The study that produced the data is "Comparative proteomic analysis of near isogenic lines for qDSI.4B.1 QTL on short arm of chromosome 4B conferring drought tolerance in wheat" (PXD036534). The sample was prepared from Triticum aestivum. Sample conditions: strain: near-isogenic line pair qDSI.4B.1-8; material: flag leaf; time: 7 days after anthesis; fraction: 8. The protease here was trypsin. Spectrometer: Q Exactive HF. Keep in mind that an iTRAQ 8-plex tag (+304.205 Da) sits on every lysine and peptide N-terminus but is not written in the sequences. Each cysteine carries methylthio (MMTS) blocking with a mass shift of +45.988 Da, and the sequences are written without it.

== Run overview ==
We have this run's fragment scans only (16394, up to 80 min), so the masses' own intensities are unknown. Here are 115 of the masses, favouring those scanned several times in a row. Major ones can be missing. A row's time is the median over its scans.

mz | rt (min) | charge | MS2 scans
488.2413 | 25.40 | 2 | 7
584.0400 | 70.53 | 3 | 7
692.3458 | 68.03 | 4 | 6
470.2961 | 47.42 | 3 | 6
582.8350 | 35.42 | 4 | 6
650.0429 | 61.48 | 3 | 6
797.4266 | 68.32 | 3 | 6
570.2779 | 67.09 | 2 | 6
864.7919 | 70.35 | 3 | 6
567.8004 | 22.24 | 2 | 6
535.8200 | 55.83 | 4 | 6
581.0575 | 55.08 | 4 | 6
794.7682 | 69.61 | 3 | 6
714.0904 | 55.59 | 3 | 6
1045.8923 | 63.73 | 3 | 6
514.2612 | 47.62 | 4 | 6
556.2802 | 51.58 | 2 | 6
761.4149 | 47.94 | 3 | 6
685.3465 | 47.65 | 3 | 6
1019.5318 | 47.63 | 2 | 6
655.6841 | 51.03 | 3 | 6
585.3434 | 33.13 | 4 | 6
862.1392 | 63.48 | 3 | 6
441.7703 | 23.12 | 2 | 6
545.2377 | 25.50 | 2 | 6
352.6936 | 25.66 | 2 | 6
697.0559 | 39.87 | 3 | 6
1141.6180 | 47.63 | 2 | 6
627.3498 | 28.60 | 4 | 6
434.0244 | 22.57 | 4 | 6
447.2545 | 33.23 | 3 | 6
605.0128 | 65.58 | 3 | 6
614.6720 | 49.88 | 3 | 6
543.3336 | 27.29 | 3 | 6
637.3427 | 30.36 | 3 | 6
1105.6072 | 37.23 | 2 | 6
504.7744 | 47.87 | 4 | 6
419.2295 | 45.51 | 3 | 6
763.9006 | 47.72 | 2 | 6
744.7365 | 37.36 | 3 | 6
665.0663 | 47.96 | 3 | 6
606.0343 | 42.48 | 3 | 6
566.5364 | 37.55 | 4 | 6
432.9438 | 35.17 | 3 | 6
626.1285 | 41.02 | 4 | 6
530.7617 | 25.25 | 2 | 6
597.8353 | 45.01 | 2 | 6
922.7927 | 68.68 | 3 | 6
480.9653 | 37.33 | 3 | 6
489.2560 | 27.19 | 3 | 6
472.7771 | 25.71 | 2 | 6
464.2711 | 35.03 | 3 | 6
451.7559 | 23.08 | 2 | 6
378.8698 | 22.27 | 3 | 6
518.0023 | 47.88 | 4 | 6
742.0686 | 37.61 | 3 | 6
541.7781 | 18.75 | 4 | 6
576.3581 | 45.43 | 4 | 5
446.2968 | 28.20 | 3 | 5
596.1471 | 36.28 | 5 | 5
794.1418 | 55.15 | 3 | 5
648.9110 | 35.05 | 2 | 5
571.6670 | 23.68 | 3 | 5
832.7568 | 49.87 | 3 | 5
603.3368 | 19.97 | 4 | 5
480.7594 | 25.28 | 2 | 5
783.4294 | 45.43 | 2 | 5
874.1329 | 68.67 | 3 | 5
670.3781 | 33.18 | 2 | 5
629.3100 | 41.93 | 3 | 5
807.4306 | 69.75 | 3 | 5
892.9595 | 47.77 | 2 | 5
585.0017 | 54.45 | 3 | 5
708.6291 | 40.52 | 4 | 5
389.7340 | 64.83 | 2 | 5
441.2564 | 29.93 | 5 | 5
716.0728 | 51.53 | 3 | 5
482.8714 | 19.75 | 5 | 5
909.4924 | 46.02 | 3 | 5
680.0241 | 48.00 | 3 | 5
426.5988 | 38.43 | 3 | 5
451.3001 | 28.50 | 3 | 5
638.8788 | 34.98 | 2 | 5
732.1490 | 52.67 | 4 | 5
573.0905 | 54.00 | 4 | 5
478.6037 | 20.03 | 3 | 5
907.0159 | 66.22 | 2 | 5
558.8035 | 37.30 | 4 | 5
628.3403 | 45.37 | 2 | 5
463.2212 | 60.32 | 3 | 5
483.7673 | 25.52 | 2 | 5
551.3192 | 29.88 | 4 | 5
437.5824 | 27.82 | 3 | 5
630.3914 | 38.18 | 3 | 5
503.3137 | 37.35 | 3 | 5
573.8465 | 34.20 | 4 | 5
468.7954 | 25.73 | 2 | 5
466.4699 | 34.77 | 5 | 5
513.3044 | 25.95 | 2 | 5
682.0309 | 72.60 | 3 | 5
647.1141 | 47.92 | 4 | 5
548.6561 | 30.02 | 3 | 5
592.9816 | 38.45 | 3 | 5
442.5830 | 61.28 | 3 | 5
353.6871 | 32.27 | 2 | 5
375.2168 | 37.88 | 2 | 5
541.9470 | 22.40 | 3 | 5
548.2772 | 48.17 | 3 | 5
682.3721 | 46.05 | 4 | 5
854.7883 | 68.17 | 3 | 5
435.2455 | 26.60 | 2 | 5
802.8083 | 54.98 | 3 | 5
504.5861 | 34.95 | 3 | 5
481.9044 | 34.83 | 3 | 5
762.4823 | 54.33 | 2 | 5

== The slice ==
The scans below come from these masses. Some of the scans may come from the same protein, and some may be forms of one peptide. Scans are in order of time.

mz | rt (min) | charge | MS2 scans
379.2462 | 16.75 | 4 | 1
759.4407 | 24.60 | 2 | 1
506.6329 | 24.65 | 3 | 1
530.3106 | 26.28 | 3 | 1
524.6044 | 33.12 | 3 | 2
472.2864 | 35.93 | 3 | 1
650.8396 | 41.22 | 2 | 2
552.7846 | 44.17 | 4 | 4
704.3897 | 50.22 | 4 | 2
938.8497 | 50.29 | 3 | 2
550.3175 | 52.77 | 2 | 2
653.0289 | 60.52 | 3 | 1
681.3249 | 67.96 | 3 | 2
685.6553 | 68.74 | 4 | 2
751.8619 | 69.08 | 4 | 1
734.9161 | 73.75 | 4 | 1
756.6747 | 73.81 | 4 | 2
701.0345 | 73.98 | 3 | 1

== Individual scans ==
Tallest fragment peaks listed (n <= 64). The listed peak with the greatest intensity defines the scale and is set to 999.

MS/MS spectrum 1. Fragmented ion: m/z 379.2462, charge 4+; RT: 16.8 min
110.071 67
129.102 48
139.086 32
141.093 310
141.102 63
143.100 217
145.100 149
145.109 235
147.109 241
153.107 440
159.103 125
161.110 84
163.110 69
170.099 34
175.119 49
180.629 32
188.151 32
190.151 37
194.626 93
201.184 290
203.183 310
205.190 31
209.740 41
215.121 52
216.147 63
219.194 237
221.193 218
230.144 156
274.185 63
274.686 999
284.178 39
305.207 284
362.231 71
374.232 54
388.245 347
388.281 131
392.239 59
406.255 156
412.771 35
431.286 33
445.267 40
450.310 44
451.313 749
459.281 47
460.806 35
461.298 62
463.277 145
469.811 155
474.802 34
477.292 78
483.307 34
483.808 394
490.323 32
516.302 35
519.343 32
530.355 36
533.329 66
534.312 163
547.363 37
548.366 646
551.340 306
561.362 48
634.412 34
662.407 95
Peak assignments: no ion series assigned
Possible sequences: unknown

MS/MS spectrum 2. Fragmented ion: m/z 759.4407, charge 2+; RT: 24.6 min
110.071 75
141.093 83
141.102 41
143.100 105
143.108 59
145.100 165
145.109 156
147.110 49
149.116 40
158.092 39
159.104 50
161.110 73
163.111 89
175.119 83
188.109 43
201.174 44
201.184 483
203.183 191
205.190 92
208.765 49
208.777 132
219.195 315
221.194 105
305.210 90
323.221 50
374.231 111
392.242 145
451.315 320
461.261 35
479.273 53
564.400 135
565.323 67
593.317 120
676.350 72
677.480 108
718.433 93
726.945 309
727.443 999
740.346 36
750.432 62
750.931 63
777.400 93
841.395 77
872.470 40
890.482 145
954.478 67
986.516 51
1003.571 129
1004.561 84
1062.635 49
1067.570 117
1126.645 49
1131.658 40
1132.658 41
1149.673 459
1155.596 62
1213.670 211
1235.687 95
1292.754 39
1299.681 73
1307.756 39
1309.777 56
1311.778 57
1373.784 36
Peak assignments:
  451.315 y1 +K
  564.400 y2 +L
  677.480 y3 +L
  1126.645 y7
  392.242 b1 +S
  479.273 b2 +S
  593.317 b3 +N
  740.346 b4 +M[+15.9949]
  841.395 b5 +T
  954.478 b6 +L
  1067.570 b7 +L
  1062.635 y7-CH4SO
  461.261 b2-H2O
  676.350 b4-CH4SO
  777.400 b5-CH4SO
  890.482 b6-CH4SO
  1003.571 b7-CH4SO
  565.323 a3
  727.443 parent-CH4SO 2+
  750.432 parent-H2O 2+
  750.931 parent-NH3 2+
  305.210 whole tag
Possible sequences:
1. SSNM[+15.9949]TLLK (confidence 0.99)

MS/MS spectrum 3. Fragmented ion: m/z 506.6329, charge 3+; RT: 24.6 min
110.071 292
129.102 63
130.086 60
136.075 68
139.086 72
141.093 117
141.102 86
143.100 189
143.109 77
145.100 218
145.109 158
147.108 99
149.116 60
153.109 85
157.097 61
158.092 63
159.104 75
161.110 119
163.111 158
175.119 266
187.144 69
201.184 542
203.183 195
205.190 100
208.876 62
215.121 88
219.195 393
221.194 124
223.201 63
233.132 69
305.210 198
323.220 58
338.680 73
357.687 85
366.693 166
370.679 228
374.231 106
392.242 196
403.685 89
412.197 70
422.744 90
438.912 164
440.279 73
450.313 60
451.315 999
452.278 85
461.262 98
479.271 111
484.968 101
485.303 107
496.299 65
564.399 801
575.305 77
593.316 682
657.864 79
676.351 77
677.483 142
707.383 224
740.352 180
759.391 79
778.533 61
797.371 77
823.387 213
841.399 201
The same neutral mass as scan 2, at another charge and at about the same time. Recurring here: that scan's b1, b2, b3, b4, b5, y1, y2 and y3.
Peak assignments:
  451.315 y1 +K
  564.399 y2 +L
  677.483 y3 +L
  778.533 y4 +T
  392.242 b1 +S
  479.271 b2 +S
  593.316 b3 +N
  740.352 b4 +M[+15.9949]
  841.399 b5 +T
  461.262 b2-H2O
  575.305 b3-H2O
  676.351 b4-CH4SO
  823.387 b5-H2O
  305.210 whole tag
Possible sequences:
1. SSNM[+15.9949]TLLK (confidence 0.99)

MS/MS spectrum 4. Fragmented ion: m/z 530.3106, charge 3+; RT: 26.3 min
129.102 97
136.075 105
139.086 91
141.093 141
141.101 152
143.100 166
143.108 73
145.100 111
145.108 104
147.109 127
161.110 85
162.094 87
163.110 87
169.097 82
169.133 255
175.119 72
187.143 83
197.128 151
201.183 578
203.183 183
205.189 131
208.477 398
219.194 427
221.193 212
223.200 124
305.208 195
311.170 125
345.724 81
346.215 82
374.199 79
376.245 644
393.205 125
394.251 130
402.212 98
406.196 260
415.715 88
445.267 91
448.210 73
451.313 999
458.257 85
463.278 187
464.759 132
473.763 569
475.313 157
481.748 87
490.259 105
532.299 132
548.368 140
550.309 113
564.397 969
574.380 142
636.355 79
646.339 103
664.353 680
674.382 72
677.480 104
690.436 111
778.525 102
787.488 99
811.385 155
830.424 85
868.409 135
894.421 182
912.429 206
Compared with scan 3, the neutral mass is about 71.03 Da heavier. Recurring here: scan 3's y1, y2, y3 and y4. Moved by the same mass: that scan's b1 to 463.278 (b2 here), b2 to 550.309 (b3 here), b3 to 664.353 (b4 here), b4 to 811.385 (b5 here), b5 to 912.429 (b6 here).
Peak assignments:
  451.313 y1 +K
  564.397 y2 +L
  677.480 y3 +L
  778.525 y4 +T
  376.245 b1 +A
  463.278 b2 +S
  550.309 b3 +S
  664.353 b4 +N
  811.385 b5 +M[+15.9949]
  912.429 b6 +T
  445.267 b2-H2O
  532.299 b3-H2O
  646.339 b4-H2O
  894.421 b6-H2O
  636.355 a4
  305.208 whole tag
Possible sequences:
1. ASSNM[+15.9949]TLLK (confidence 0.99)

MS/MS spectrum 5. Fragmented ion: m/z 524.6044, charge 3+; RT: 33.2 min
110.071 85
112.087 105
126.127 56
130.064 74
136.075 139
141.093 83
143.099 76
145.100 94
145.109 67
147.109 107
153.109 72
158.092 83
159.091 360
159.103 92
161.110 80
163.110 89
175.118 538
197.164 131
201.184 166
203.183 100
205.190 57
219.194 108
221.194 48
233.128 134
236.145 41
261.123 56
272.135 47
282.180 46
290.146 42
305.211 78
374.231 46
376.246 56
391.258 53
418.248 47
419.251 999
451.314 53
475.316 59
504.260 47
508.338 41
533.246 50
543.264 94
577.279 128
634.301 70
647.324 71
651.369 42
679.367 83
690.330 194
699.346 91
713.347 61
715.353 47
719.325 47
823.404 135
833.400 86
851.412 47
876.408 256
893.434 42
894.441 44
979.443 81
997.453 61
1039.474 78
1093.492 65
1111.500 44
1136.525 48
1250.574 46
Peak assignments:
  175.118 y1 +R
  290.146 y2 +D
  893.434 y6
  577.279 y8 2+ +PY
  419.251 b1 +N
  679.367 b3 +PY
  699.346 b8 2+
  158.092 y1-NH3
  272.135 y2-H2O
  543.264 y4-NH3
  690.330 y5-NH3
  876.408 y6-NH3
  1039.474 y7-NH3
  1136.525 y8-NH3
  391.258 a1
  651.369 a3
  233.128 internal PY-CO
  261.123 internal PY
  533.246 internal FNRD
  112.087 R-NH3 immonium
  136.075 Y immonium
  159.091 W immonium
  305.211 whole tag
  894.441 y6 iso1
Possible sequences:
1. NPYWFNRDR (confidence 0.98)

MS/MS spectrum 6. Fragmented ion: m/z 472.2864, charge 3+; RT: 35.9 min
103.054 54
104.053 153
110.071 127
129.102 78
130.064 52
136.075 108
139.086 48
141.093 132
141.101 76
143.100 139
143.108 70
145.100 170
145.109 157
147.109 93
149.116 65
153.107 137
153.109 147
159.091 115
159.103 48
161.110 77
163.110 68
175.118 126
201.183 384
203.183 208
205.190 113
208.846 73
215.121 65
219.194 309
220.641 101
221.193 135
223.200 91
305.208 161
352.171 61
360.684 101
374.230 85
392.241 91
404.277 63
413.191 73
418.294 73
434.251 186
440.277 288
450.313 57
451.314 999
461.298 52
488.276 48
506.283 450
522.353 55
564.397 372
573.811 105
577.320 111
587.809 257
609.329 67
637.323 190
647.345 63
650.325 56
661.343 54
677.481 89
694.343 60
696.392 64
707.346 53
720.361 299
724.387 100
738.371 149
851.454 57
Against scan 2, this peptide measures about 103.03 Da lighter. Shared peaks include scan 2's b1, y1, y2 and y3. Shifted by that mass: that scan's b4 to 637.323 (b3 here), b5 to 738.371 (b4 here), b6 to 851.454 (b5 here).
Peak assignments:
  451.314 y1 +K
  564.397 y2 +L
  677.481 y3 +L
  392.241 b1 +S
  506.283 b2 +N
  637.323 b3 +M
  738.371 b4 +T
  851.454 b5 +L
  488.276 b2-H2O
  720.361 b4-H2O
  609.329 a3
  104.053 M immonium
  305.208 whole tag
Possible sequences:
1. SNMTLLK (confidence 0.90)

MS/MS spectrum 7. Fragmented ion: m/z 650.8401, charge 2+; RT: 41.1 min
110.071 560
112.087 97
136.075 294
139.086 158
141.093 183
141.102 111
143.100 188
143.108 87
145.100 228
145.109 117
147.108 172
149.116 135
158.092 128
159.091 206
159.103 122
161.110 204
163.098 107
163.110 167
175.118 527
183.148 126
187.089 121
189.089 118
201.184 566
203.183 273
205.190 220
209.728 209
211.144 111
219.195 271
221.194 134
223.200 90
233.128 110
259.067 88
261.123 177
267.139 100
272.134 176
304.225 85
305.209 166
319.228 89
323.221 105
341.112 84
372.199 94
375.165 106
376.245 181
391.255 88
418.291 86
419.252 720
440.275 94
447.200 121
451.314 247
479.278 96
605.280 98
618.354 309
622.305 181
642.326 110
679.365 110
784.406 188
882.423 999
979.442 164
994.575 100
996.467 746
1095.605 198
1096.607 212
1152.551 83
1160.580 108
Compared with scan 5, this peptide measures about 271.13 Da lighter. Recurring here: scan 5's b1, b3 and y1. Shifted by that mass: scan 5's y6 to 622.305 (y4 here).
Peak assignments:
  175.118 y1 +R
  622.305 y4 +WFN
  882.423 y6 +PY
  419.252 b1 +N
  679.365 b3 +PY
  158.092 y1-NH3
  272.134 y2-NH3
  605.280 y4-NH3
  391.255 a1
  642.326 parent-NH3 2+
  447.200 internal PYW
  112.087 R-NH3 immonium
  136.075 Y immonium
  159.091 W immonium
  305.209 whole tag
Possible sequences:
1. NPYWFNR (confidence 0.75)

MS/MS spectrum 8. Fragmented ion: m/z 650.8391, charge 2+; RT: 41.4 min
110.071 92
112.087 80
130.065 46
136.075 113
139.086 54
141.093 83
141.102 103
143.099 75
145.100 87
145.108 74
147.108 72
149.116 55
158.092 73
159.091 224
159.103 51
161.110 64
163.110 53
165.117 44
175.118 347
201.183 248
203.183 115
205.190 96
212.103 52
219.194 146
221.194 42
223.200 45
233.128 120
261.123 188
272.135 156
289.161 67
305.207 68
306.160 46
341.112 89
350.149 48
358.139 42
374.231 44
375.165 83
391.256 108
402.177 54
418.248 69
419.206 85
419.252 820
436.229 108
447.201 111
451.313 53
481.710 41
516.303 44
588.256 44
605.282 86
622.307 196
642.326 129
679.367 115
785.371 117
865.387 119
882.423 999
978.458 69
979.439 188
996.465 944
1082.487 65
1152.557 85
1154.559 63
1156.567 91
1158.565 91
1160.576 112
Relative to scan 5, this peptide measures about 271.13 Da lighter. Shared peaks include that scan's b1, b3 and y1. Shifted by that mass: scan 5's y6 to 622.307 (y4 here).
Peak assignments:
  175.118 y1 +R
  289.161 y2 +N
  436.229 y3 +F
  622.307 y4 +W
  785.371 y5 +Y
  882.423 y6 +P
  419.252 b1 +N
  516.303 b2 +P
  679.367 b3 +Y
  158.092 y1-NH3
  272.135 y2-NH3
  419.206 y3-NH3
  605.282 y4-NH3
  391.256 a1
  642.326 parent-NH3 2+
  233.128 internal PY-CO
  261.123 internal PY
  350.149 internal YW
  447.201 internal PYW
  112.087 R-NH3 immonium
  136.075 Y immonium
  159.091 W immonium
Possible sequences:
1. NPYWFNR (confidence 0.99)

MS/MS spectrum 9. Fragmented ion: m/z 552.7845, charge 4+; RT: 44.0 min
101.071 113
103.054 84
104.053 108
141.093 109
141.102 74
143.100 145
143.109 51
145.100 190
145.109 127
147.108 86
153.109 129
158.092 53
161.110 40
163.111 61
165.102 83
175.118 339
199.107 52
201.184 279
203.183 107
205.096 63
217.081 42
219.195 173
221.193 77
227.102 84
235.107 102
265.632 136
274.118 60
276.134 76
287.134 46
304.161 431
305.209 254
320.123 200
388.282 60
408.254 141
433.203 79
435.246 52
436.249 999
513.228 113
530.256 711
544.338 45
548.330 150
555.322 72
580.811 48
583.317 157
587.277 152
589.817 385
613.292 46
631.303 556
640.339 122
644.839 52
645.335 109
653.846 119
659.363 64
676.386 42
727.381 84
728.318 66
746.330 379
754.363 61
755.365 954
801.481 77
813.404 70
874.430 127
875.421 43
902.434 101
Peak assignments:
  175.118 y1 +R
  304.161 y2 +E
  433.203 y3 +E
  530.256 y4 +P
  265.632 y4 2+
  631.303 y5 +T
  746.330 y6 +D
  589.817 y7 2+ +K
  653.846 y8 2+ +Q
  727.381 y9 2+ +F
  813.404 y11 2+ +GD
  436.249 b1 +M
  583.317 b2 +F
  640.339 b3 +G
  755.365 b4 +D
  902.434 b5 +F
  158.092 y1-NH3
  287.134 y2-NH3
  513.228 y4-NH3
  613.292 y5-H2O
  728.318 y6-H2O
  580.811 y7-H2O 2+
  644.839 y8-H2O 2+
  645.335 y8-NH3 2+
  408.254 a1
  555.322 a2
  199.107 internal TP
  205.096 internal FG
  217.081 internal DT
  227.102 internal PE
  276.134 internal FQ
  320.123 internal FGD
  548.330 internal KD
  676.386 internal QKD
  101.071 Q immonium
  104.053 M immonium
  305.209 whole tag
Possible sequences:
1. MFGDFQKDTPEER (confidence 0.99)

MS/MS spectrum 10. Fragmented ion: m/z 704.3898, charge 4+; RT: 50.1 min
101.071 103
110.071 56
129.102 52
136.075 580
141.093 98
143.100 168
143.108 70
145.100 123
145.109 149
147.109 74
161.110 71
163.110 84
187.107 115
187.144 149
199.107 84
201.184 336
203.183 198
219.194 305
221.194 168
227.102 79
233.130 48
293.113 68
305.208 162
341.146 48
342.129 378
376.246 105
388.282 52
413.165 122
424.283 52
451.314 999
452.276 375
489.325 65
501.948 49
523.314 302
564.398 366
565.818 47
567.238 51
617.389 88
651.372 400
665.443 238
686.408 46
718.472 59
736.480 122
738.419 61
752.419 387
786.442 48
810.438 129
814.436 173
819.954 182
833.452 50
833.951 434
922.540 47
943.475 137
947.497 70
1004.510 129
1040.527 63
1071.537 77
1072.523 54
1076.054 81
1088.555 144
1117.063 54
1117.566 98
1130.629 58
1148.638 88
Peak assignments:
  451.314 y1 +K
  564.398 y2 +L
  665.443 y3 +T
  736.480 y4 +A
  922.540 y6 +DA
  1148.638 y8 +PE
  452.276 b1 +F
  523.314 b2 +A
  651.372 b3 +Q
  814.436 b4 +Y
  943.475 b5 +E
  1071.537 b6 +Q
  752.419 b7 2+ +K
  833.951 b8 2+ +Y
  1004.510 b11 2+ +PED
  718.472 y4-H2O
  1130.629 y8-H2O
  565.818 y8-H2O 2+
  1117.063 b14-H2O 2+
  1117.566 b14-NH3 2+
  424.283 a1
  786.442 a4
  199.107 internal PE-CO
  227.102 internal PE
  293.113 internal YE
  342.129 internal PED
  413.165 internal PEDA
  101.071 Q immonium
  136.075 Y immonium
  305.208 whole tag
Possible sequences:
1. FAQYEQKYPEDAATLK (confidence 0.99)

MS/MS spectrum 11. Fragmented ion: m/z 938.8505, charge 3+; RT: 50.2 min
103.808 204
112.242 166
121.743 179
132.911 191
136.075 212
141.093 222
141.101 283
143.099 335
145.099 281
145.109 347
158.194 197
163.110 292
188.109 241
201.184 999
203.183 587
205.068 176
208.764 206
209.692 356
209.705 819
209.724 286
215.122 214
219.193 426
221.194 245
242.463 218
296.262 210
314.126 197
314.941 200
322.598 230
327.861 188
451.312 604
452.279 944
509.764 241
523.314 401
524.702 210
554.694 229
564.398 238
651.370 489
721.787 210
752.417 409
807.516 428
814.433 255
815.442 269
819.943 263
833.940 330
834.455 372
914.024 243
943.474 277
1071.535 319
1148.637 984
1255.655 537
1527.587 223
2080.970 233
Same neutral mass as scan 10, at another charge and at about the same time. Shared peaks include scan 10's b3, b4, b5, b6, b7 2+, y1, y2 and y8.
Peak assignments:
  451.312 y1 +K
  564.398 y2 +L
  807.516 y5 +AAT
  1148.637 y8 +PED
  452.279 b1 +F
  523.314 b2 +A
  651.370 b3 +Q
  814.433 b4 +Y
  943.474 b5 +E
  1071.535 b6 +Q
  752.417 b7 2+ +K
  136.075 Y immonium
  815.442 b4 iso1
Possible sequences:
1. FAQYEQKYPEDAATLK (confidence 0.99)

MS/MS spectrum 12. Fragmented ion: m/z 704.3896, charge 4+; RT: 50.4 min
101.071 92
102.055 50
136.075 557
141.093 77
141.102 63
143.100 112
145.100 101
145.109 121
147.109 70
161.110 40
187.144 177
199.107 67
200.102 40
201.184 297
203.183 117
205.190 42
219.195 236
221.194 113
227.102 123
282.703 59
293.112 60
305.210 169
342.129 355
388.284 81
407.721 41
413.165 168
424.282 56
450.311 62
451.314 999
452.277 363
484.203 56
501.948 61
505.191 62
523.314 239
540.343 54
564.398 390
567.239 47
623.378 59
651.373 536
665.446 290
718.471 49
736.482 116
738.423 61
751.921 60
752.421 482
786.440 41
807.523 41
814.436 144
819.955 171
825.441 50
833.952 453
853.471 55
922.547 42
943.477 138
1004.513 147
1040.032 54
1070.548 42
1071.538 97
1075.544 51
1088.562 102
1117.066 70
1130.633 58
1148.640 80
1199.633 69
The same neutral mass as scan 11, in a different charge state and at about the same time. The peaks in common include that scan's b4, b5, b6, b7 2+, y1, y2, y5 and y8.
Peak assignments:
  451.314 y1 +K
  564.398 y2 +L
  282.703 y2 2+
  665.446 y3 +T
  736.482 y4 +A
  807.523 y5 +A
  922.547 y6 +D
  1148.640 y8 +PE
  452.277 b1 +F
  523.314 b2 +A
  651.373 b3 +Q
  814.436 b4 +Y
  943.477 b5 +E
  1071.538 b6 +Q
  752.421 b7 2+ +K
  833.952 b8 2+ +Y
  1004.513 b11 2+ +PED
  1040.032 b12 2+ +A
  1075.544 b13 2+ +A
  718.471 y4-H2O
  1130.633 y8-H2O
  825.441 b8-NH3 2+
  1117.066 b14-H2O 2+
  424.282 a1
  623.378 a3
  786.440 a4
  199.107 internal PE-CO
  200.102 internal AQ
  227.102 internal PE
  293.112 internal YE
  342.129 internal PED
  413.165 internal PEDA
  484.203 internal PEDAA
  505.191 internal YPED
  853.471 internal YEQK
  101.071 Q immonium
  102.055 E immonium
  136.075 Y immonium
  305.210 whole tag
Possible sequences:
1. FAQYEQKYPEDAATLK (confidence 0.99)

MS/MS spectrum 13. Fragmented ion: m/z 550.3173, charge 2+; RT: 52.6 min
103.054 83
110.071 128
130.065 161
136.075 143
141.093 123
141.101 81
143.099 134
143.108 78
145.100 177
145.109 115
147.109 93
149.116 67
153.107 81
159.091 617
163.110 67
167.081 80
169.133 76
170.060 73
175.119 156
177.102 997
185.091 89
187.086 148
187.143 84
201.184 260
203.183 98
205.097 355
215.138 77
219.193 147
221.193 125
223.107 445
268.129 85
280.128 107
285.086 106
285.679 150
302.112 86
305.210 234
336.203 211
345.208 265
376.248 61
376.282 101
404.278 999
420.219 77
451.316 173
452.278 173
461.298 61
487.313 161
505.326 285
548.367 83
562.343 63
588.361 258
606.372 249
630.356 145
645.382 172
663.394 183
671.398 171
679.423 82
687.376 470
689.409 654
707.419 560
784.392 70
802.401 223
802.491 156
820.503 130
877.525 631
Peak assignments:
  223.107 y2 +FG
  280.128 y3 +G
  404.278 b1 +V
  505.326 b2 +T
  606.372 b3 +T
  707.419 b4 +T
  820.503 b5 +I
  877.525 b6 +G
  205.097 y2-H2O
  487.313 b2-H2O
  588.361 b3-H2O
  689.409 b4-H2O
  802.491 b5-H2O
  376.282 a1
  679.423 a4
  305.210 whole tag
Possible sequences:
1. VTTTIGFG (confidence 0.99)

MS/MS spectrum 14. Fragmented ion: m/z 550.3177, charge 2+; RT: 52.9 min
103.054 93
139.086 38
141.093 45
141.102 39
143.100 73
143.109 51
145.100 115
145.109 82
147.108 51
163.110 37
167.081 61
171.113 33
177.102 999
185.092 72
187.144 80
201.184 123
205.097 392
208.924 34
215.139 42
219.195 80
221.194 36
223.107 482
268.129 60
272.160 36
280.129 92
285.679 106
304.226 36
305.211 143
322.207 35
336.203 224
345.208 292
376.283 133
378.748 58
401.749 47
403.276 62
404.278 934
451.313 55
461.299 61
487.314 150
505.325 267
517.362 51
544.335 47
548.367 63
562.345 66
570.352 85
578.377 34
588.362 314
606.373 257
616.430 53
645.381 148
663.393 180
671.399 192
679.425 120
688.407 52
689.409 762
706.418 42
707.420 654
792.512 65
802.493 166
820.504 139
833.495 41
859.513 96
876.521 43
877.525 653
Same precursor as scan 13 and at about the same time. The peaks in common include scan 13's b1, b2, b3, b4, b5, b6, y2 and y3.
Peak assignments:
  223.107 y2 +FG
  280.129 y3 +G
  404.278 b1 +V
  505.325 b2 +T
  606.373 b3 +T
  707.420 b4 +T
  820.504 b5 +I
  877.525 b6 +G
  205.097 y2-H2O
  487.314 b2-H2O
  588.362 b3-H2O
  689.409 b4-H2O
  802.493 b5-H2O
  859.513 b6-H2O
  376.283 a1
  578.377 a3
  679.425 a4
  792.512 a5
  171.113 internal IG
  187.144 internal TI-CO
  215.139 internal TI
  272.160 internal TIG
  305.211 whole tag
Possible sequences:
1. VTTTIGFG (confidence 0.99)

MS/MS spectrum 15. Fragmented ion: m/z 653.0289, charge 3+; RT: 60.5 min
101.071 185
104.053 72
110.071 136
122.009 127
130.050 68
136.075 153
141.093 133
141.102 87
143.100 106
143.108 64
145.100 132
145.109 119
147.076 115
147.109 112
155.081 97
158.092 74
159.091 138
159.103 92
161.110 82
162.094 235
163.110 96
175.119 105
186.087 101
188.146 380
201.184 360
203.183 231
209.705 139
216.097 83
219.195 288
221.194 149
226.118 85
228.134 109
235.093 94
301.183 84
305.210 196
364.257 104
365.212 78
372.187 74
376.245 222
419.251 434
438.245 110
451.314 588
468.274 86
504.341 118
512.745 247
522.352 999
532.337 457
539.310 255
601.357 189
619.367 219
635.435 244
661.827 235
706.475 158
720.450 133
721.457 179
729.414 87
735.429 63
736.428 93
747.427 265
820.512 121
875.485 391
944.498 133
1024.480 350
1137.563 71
Peak assignments:
  451.314 y1 +K
  522.352 y2 +A
  635.435 y3 +L
  706.475 y4 +A
  820.512 y5 +N
  419.251 b1 +N
  532.337 b2 +L
  619.367 b3 +S
  747.427 b4 +Q
  875.485 b5 +Q
  1024.480 b6 +C
  1137.563 b7 +L
  601.357 b3-H2O
  729.414 b4-H2O
  504.341 a2
  158.092 internal NA-CO
  186.087 internal NA
  216.097 internal SQ
  228.134 internal LN
  101.071 Q immonium
  305.210 whole tag
Possible sequences:
1. NLSQQCLNALAK (confidence 0.99)

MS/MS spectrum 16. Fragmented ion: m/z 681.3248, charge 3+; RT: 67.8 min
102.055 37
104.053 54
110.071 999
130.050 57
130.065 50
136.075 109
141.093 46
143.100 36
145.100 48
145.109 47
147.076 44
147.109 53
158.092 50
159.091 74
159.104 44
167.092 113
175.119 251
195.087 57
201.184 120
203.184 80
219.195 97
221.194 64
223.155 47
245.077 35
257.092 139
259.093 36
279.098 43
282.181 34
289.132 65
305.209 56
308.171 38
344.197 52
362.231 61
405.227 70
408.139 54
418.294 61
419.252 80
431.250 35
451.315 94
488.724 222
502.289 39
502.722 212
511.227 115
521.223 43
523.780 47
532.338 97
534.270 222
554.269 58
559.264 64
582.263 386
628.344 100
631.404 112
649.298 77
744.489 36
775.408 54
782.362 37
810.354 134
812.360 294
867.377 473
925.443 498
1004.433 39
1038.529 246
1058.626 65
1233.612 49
Peak assignments:
  175.119 y1 +R
  405.227 y3 +VM
  534.270 y4 +E
  649.298 y5 +D
  812.360 y6 +Y
  925.443 y7 +L
  1038.529 y8 +I
  362.231 b1 +G
  511.227 b2 +C
  582.263 b3 +A
  810.354 b5 +PM
  867.377 b6 +G
  1004.433 b7 +H
  502.722 b7 2+
  559.264 b8 2+ +I
  158.092 y1-NH3
  289.132 y2-NH3
  554.269 a3
  782.362 a5
  167.092 internal GH-CO
  195.087 internal GH
  245.077 internal DE
  279.098 internal YD
  308.171 internal GHI
  408.139 internal YDE
  521.223 internal LYDE
  102.055 E immonium
  104.053 M immonium
  110.071 H immonium
  136.075 Y immonium
  305.209 whole tag
Possible sequences:
1. GCAPMGHILYDEVMR (confidence 0.99)

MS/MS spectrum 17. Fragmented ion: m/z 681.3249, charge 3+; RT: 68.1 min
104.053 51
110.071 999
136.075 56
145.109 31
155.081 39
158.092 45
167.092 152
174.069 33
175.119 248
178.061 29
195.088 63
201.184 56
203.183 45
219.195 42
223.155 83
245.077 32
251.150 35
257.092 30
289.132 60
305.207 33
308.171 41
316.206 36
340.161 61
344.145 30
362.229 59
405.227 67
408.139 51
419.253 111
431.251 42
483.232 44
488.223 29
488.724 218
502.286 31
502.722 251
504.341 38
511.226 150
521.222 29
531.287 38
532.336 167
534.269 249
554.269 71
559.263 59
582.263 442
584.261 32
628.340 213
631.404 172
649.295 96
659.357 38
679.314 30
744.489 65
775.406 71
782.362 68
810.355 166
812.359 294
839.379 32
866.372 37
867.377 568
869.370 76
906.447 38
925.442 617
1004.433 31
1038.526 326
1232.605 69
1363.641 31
Same precursor as scan 16 and at about the same time. Shared peaks include scan 16's b8 2+, y1, y3, y4, y5, y6, y7 and y8.
Peak assignments:
  175.119 y1 +R
  405.227 y3 +VM
  534.269 y4 +E
  649.295 y5 +D
  812.359 y6 +Y
  925.442 y7 +L
  1038.526 y8 +I
  1232.605 y10 +GH
  1363.641 y11 +M
  362.229 b1 +G
  511.226 b2 +C
  582.263 b3 +A
  679.314 b4 +P
  810.355 b5 +M
  867.377 b6 +G
  1004.433 b7 +H
  502.722 b7 2+
  559.263 b8 2+ +I
  158.092 y1-NH3
  289.132 y2-NH3
  483.232 a2
  554.269 a3
  782.362 a5
  839.379 a6
  167.092 internal GH-CO
  195.088 internal GH
  223.155 internal HI-CO
  245.077 internal DE
  251.150 internal HI
  308.171 internal GHI
  344.145 internal DEV
  408.139 internal YDE
  521.222 internal LYDE
  104.053 M immonium
  110.071 H immonium
  136.075 Y immonium
Possible sequences:
1. GCAPMGHILYDEVMR (confidence 0.99)

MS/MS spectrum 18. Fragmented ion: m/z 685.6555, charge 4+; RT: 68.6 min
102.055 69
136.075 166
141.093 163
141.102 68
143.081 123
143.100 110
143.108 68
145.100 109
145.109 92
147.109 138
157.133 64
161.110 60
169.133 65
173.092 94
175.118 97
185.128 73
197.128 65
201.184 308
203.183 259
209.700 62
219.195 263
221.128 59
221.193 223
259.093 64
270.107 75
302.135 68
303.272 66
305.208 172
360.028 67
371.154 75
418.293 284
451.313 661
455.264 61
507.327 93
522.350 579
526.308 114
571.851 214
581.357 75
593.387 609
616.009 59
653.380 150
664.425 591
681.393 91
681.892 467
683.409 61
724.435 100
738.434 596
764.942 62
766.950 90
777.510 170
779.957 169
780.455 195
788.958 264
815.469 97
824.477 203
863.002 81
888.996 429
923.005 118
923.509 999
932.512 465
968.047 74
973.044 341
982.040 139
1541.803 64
Peak assignments:
  451.313 y1 +K
  522.350 y2 +A
  593.387 y3 +A
  664.425 y4 +A
  777.510 y5 +I
  418.293 b1 +I
  581.357 b2 +Y
  507.327 b3 2+ +K
  571.851 b4 2+ +E
  653.380 b5 2+ +Y
  681.892 b6 2+ +G
  738.434 b7 2+ +I
  788.958 b8 2+ +T
  824.477 b9 2+ +A
  888.996 b10 2+ +E
  932.512 b11 2+ +S
  982.040 b12 2+ +V
  779.957 b8-H2O 2+
  815.469 b9-H2O 2+
  923.509 b11-H2O 2+
  973.044 b12-H2O 2+
  681.393 parent-NH3 4+
  143.081 internal AA
  157.133 internal IA-CO
  173.092 internal TA
  185.128 internal IA
  302.135 internal TAE
  102.055 E immonium
  136.075 Y immonium
  305.208 whole tag
  780.455 b8-H2O 2+ iso1
Possible sequences:
1. IYKEYGITAESVIAAAK (confidence 0.99)

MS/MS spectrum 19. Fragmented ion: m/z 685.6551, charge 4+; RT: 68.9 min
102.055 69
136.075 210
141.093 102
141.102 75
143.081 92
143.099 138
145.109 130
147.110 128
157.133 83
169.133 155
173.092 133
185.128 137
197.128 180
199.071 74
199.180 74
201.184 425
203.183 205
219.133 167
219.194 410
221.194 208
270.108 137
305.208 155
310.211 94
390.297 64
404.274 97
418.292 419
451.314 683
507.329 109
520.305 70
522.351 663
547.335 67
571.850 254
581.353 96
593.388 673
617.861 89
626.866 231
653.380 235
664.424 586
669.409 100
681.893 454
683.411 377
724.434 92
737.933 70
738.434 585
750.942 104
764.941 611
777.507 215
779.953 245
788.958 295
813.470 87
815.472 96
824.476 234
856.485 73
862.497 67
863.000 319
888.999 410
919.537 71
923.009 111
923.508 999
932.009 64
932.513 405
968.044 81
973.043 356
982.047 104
The same precursor as scan 18 and at about the same time. Shared peaks include that scan's b10 2+, b11 2+, b12 2+, y1, y2, y3, y4 and y5.
Peak assignments:
  451.314 y1 +K
  522.351 y2 +A
  593.388 y3 +A
  664.424 y4 +A
  777.507 y5 +I
  418.292 b1 +I
  581.353 b2 +Y
  507.329 b3 2+ +K
  571.850 b4 2+ +E
  653.380 b5 2+ +Y
  681.893 b6 2+ +G
  738.434 b7 2+ +I
  788.958 b8 2+ +T
  824.476 b9 2+ +A
  888.999 b10 2+ +E
  932.513 b11 2+ +S
  982.047 b12 2+ +V
  779.953 b8-H2O 2+
  815.472 b9-H2O 2+
  923.508 b11-H2O 2+
  973.043 b12-H2O 2+
  390.297 a1
  143.081 internal AA
  157.133 internal IA-CO
  173.092 internal TA
  185.128 internal IA
  102.055 E immonium
  136.075 Y immonium
  305.208 whole tag
Possible sequences:
1. IYKEYGITAESVIAAAK (confidence 0.99)

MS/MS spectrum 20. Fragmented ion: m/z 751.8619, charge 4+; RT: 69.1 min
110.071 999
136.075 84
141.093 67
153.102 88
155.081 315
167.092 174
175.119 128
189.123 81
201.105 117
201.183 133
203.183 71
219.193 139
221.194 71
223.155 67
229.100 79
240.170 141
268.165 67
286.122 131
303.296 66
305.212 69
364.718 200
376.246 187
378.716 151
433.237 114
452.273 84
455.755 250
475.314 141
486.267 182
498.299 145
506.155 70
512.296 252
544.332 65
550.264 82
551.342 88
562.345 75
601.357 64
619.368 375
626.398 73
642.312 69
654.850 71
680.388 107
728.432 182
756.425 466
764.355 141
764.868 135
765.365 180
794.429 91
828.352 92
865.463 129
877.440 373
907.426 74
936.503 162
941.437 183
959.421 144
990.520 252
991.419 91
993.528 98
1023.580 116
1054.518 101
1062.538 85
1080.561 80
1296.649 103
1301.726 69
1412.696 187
Peak assignments:
  175.119 y1 +R
  550.264 y4 +EVM[+15.9949]
  828.352 y6 +YD
  941.437 y7 +L
  1054.518 y8 +I
  991.419 y17 2+
  376.246 b1 +A
  475.314 b2 +V
  562.345 b3 +S
  619.368 b4 +G
  756.425 b5 +H
  378.716 b5 2+
  455.755 b7 2+ +PG
  1023.580 b8 +L
  512.296 b8 2+
  654.850 b11 2+ +PMG
  764.868 b13 2+ +CA
  907.426 b16 2+ +PMG
  486.267 y4-CH4SO
  764.355 y6-CH4SO
  877.440 y7-CH4SO
  990.520 y8-CH4SO
  1412.696 y12-CH4SO
  765.365 y13-H2O 2+
  959.421 y17-CH4SO 2+
  544.332 b3-H2O
  601.357 b4-H2O
  728.432 a5
  155.081 internal PG
  201.105 internal PM-CO
  229.100 internal PM
  268.165 internal PGL
  286.122 internal PMG
  506.155 internal PMGCA
  110.071 H immonium
  136.075 Y immonium
  305.212 whole tag
Possible sequences:
1. AVSGHPGLPMGCAPMGHILYDEVM[+15.9949]R (confidence 0.99)

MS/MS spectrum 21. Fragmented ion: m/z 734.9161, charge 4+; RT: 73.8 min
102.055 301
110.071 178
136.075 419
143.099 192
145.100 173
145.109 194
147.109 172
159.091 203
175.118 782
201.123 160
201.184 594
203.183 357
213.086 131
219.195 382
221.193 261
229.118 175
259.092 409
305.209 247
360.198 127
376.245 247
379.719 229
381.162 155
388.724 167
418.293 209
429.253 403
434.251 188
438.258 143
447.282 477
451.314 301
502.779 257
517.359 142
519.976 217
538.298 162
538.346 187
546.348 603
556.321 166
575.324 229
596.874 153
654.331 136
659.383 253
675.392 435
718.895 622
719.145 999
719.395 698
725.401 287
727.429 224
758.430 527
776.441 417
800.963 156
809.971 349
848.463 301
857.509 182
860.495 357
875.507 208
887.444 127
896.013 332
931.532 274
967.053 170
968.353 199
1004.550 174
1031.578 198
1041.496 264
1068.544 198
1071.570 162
Peak assignments:
  175.118 y1 +R
  659.383 y6
  809.971 y12 2+
  860.495 y13 2+ +T
  896.013 y14 2+ +A
  931.532 y15 2+ +A
  967.053 y16 2+ +A
  1031.578 y17 2+ +E
  376.245 b1 +A
  447.282 b2 +A
  546.348 b3 +V
  675.392 b4 +E
  776.441 b5 +T
  875.507 b6 +V
  1004.550 b7 +E
  800.963 y12-H2O 2+
  758.430 b5-H2O
  857.509 b6-H2O
  102.055 E immonium
  305.209 whole tag
Possible sequences:
1. AAVETVEAAATGELLDKSVNAIR (confidence 0.99)

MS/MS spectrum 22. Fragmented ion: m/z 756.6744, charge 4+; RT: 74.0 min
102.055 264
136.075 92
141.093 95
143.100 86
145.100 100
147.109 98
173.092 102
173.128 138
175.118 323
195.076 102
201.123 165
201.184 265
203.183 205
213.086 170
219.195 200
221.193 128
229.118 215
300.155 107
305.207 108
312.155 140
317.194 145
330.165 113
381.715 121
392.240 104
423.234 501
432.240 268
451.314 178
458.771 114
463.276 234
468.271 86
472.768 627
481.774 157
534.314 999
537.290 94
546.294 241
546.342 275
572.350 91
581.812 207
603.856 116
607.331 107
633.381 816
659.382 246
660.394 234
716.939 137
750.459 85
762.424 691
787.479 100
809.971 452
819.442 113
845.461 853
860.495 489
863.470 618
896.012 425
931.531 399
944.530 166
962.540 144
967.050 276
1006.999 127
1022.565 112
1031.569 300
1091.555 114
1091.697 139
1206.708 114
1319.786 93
Compared with scan 21, this peptide measures about 87.03 Da heavier. Shared peaks include that scan's y1, y6, y12 2+, y13 2+, y14 2+, y15 2+, y16 2+ and y17 2+. Shifted by that mass: scan 21's b1 to 463.276 (b2 here), b2 to 534.314 (b3 here), b3 to 633.381 (b4 here), b4 to 762.424 (b5 here), b5 to 863.470 (b6 here).
Peak assignments:
  175.118 y1 +R
  572.350 y5
  659.382 y6 +S
  546.342 y7 2+ +K
  1206.708 y8 +D
  603.856 y8 2+
  1319.786 y9 +L
  660.394 y9 2+
  716.939 y10 2+ +L
  809.971 y12 2+ +GE
  860.495 y13 2+ +T
  896.012 y14 2+ +A
  931.531 y15 2+ +A
  967.050 y16 2+ +A
  1031.569 y17 2+ +E
  392.240 b1 +S
  463.276 b2 +A
  534.314 b3 +A
  633.381 b4 +V
  762.424 b5 +E
  863.470 b6 +T
  962.540 b7 +V
  1022.565 y17-H2O 2+
  845.461 b6-H2O
  944.530 b7-H2O
  173.092 internal AT
  173.128 internal TV-CO
  201.123 internal TV
  229.118 internal VE
  300.155 internal AVE
  312.155 internal VET-H2O
  330.165 internal VET
  102.055 E immonium
Possible sequences:
1. SAAVETVEAAATGELLDKSVNAIR (confidence 0.99)

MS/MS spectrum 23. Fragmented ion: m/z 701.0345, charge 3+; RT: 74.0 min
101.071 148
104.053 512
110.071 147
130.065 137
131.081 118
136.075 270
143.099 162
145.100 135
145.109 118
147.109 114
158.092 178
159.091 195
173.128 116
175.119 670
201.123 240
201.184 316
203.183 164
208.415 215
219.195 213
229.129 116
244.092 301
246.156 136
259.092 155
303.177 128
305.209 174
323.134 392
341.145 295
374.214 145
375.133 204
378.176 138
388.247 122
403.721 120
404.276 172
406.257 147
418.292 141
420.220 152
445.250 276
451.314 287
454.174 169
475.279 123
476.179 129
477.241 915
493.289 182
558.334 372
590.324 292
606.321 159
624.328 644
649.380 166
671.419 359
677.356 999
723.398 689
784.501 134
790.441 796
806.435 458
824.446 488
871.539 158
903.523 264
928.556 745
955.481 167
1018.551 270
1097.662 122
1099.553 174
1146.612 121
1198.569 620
Peak assignments:
  175.119 y1 +R
  246.156 y2 +A
  420.220 y4 +SS
  477.241 y5 +G
  590.324 y6 +L
  677.356 y7 +S
  790.441 y8 +L
  903.523 y9 +I
  1018.551 y10 +D
  1146.612 y11 +Q
  406.257 b1 +T
  493.289 b2 +S
  624.328 b3 +M
  723.398 b4 +V
  824.446 b5 +T
  955.481 b6 +M
  1198.569 b8 +QD
  158.092 y1-NH3
  229.129 y2-NH3
  475.279 b2-H2O
  606.321 b3-H2O
  806.435 b5-H2O
  173.128 internal VT-CO
  201.123 internal VT
  244.092 internal QD
  375.133 internal MQD
  476.179 internal TMQD
  101.071 Q immonium
  104.053 M immonium
  305.209 whole tag
Possible sequences:
1. TSMVTMQDILSLGSSAR (confidence 0.99)

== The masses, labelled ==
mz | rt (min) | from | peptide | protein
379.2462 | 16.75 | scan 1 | not assigned | -
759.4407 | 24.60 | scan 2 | SSNM[+15.9949]TLLK | transketolase (A0A3B6TID0)
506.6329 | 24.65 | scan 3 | SSNM[+15.9949]TLLK | transketolase (A0A3B6TID0)
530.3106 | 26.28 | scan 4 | ASSNM[+15.9949]TLLK | transketolase (A0A3B6TID0)
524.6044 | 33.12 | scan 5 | NPYWFNRDR | transketolase (A0A3B6TID0)
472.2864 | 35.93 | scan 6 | SNMTLLK | transketolase (A0A3B6TID0)
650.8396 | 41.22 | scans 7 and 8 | NPYWFNR | transketolase (A0A3B6TID0)
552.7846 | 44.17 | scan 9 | MFGDFQKDTPEER | transketolase (A0A3B6TID0)
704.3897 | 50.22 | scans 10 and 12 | FAQYEQKYPEDAATLK | transketolase (A0A3B6TID0)
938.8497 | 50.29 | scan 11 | FAQYEQKYPEDAATLK | transketolase (A0A3B6TID0)
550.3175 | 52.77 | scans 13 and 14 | VTTTIGFG | transketolase (A0A3B6TID0)
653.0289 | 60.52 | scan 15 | NLSQQCLNALAK | transketolase (A0A3B6TID0)
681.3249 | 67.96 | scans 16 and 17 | GCAPMGHILYDEVMR | transketolase (A0A3B6TID0)
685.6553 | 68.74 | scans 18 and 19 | IYKEYGITAESVIAAAK | a variant or close relative of transketolase (A0A3B6TID0)
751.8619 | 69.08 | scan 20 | AVSGHPGLPMGCAPMGHILYDEVM[+15.9949]R | transketolase (A0A3B6TID0)
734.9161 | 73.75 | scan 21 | AAVETVEAAATGELLDKSVNAIR | transketolase (A0A3B6TID0)
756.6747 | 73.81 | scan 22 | SAAVETVEAAATGELLDKSVNAIR | transketolase (A0A3B6TID0)
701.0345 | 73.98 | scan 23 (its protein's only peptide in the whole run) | TSMVTMQDILSLGSSAR | 4-alpha-glucanotransferase (A0A9R1JF70) (rests on one peptide)

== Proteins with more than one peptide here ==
- Scans 2, 3, 4, 5, 6, 8, 9, 10, 11, 12, 13, 14, 15, 16, 17, 18, 19, 20, 21 and 22: 14 peptides of transketolase (LOC123165497, A0A3B6TID0) or of its close relatives. Scan 7 may belong here too.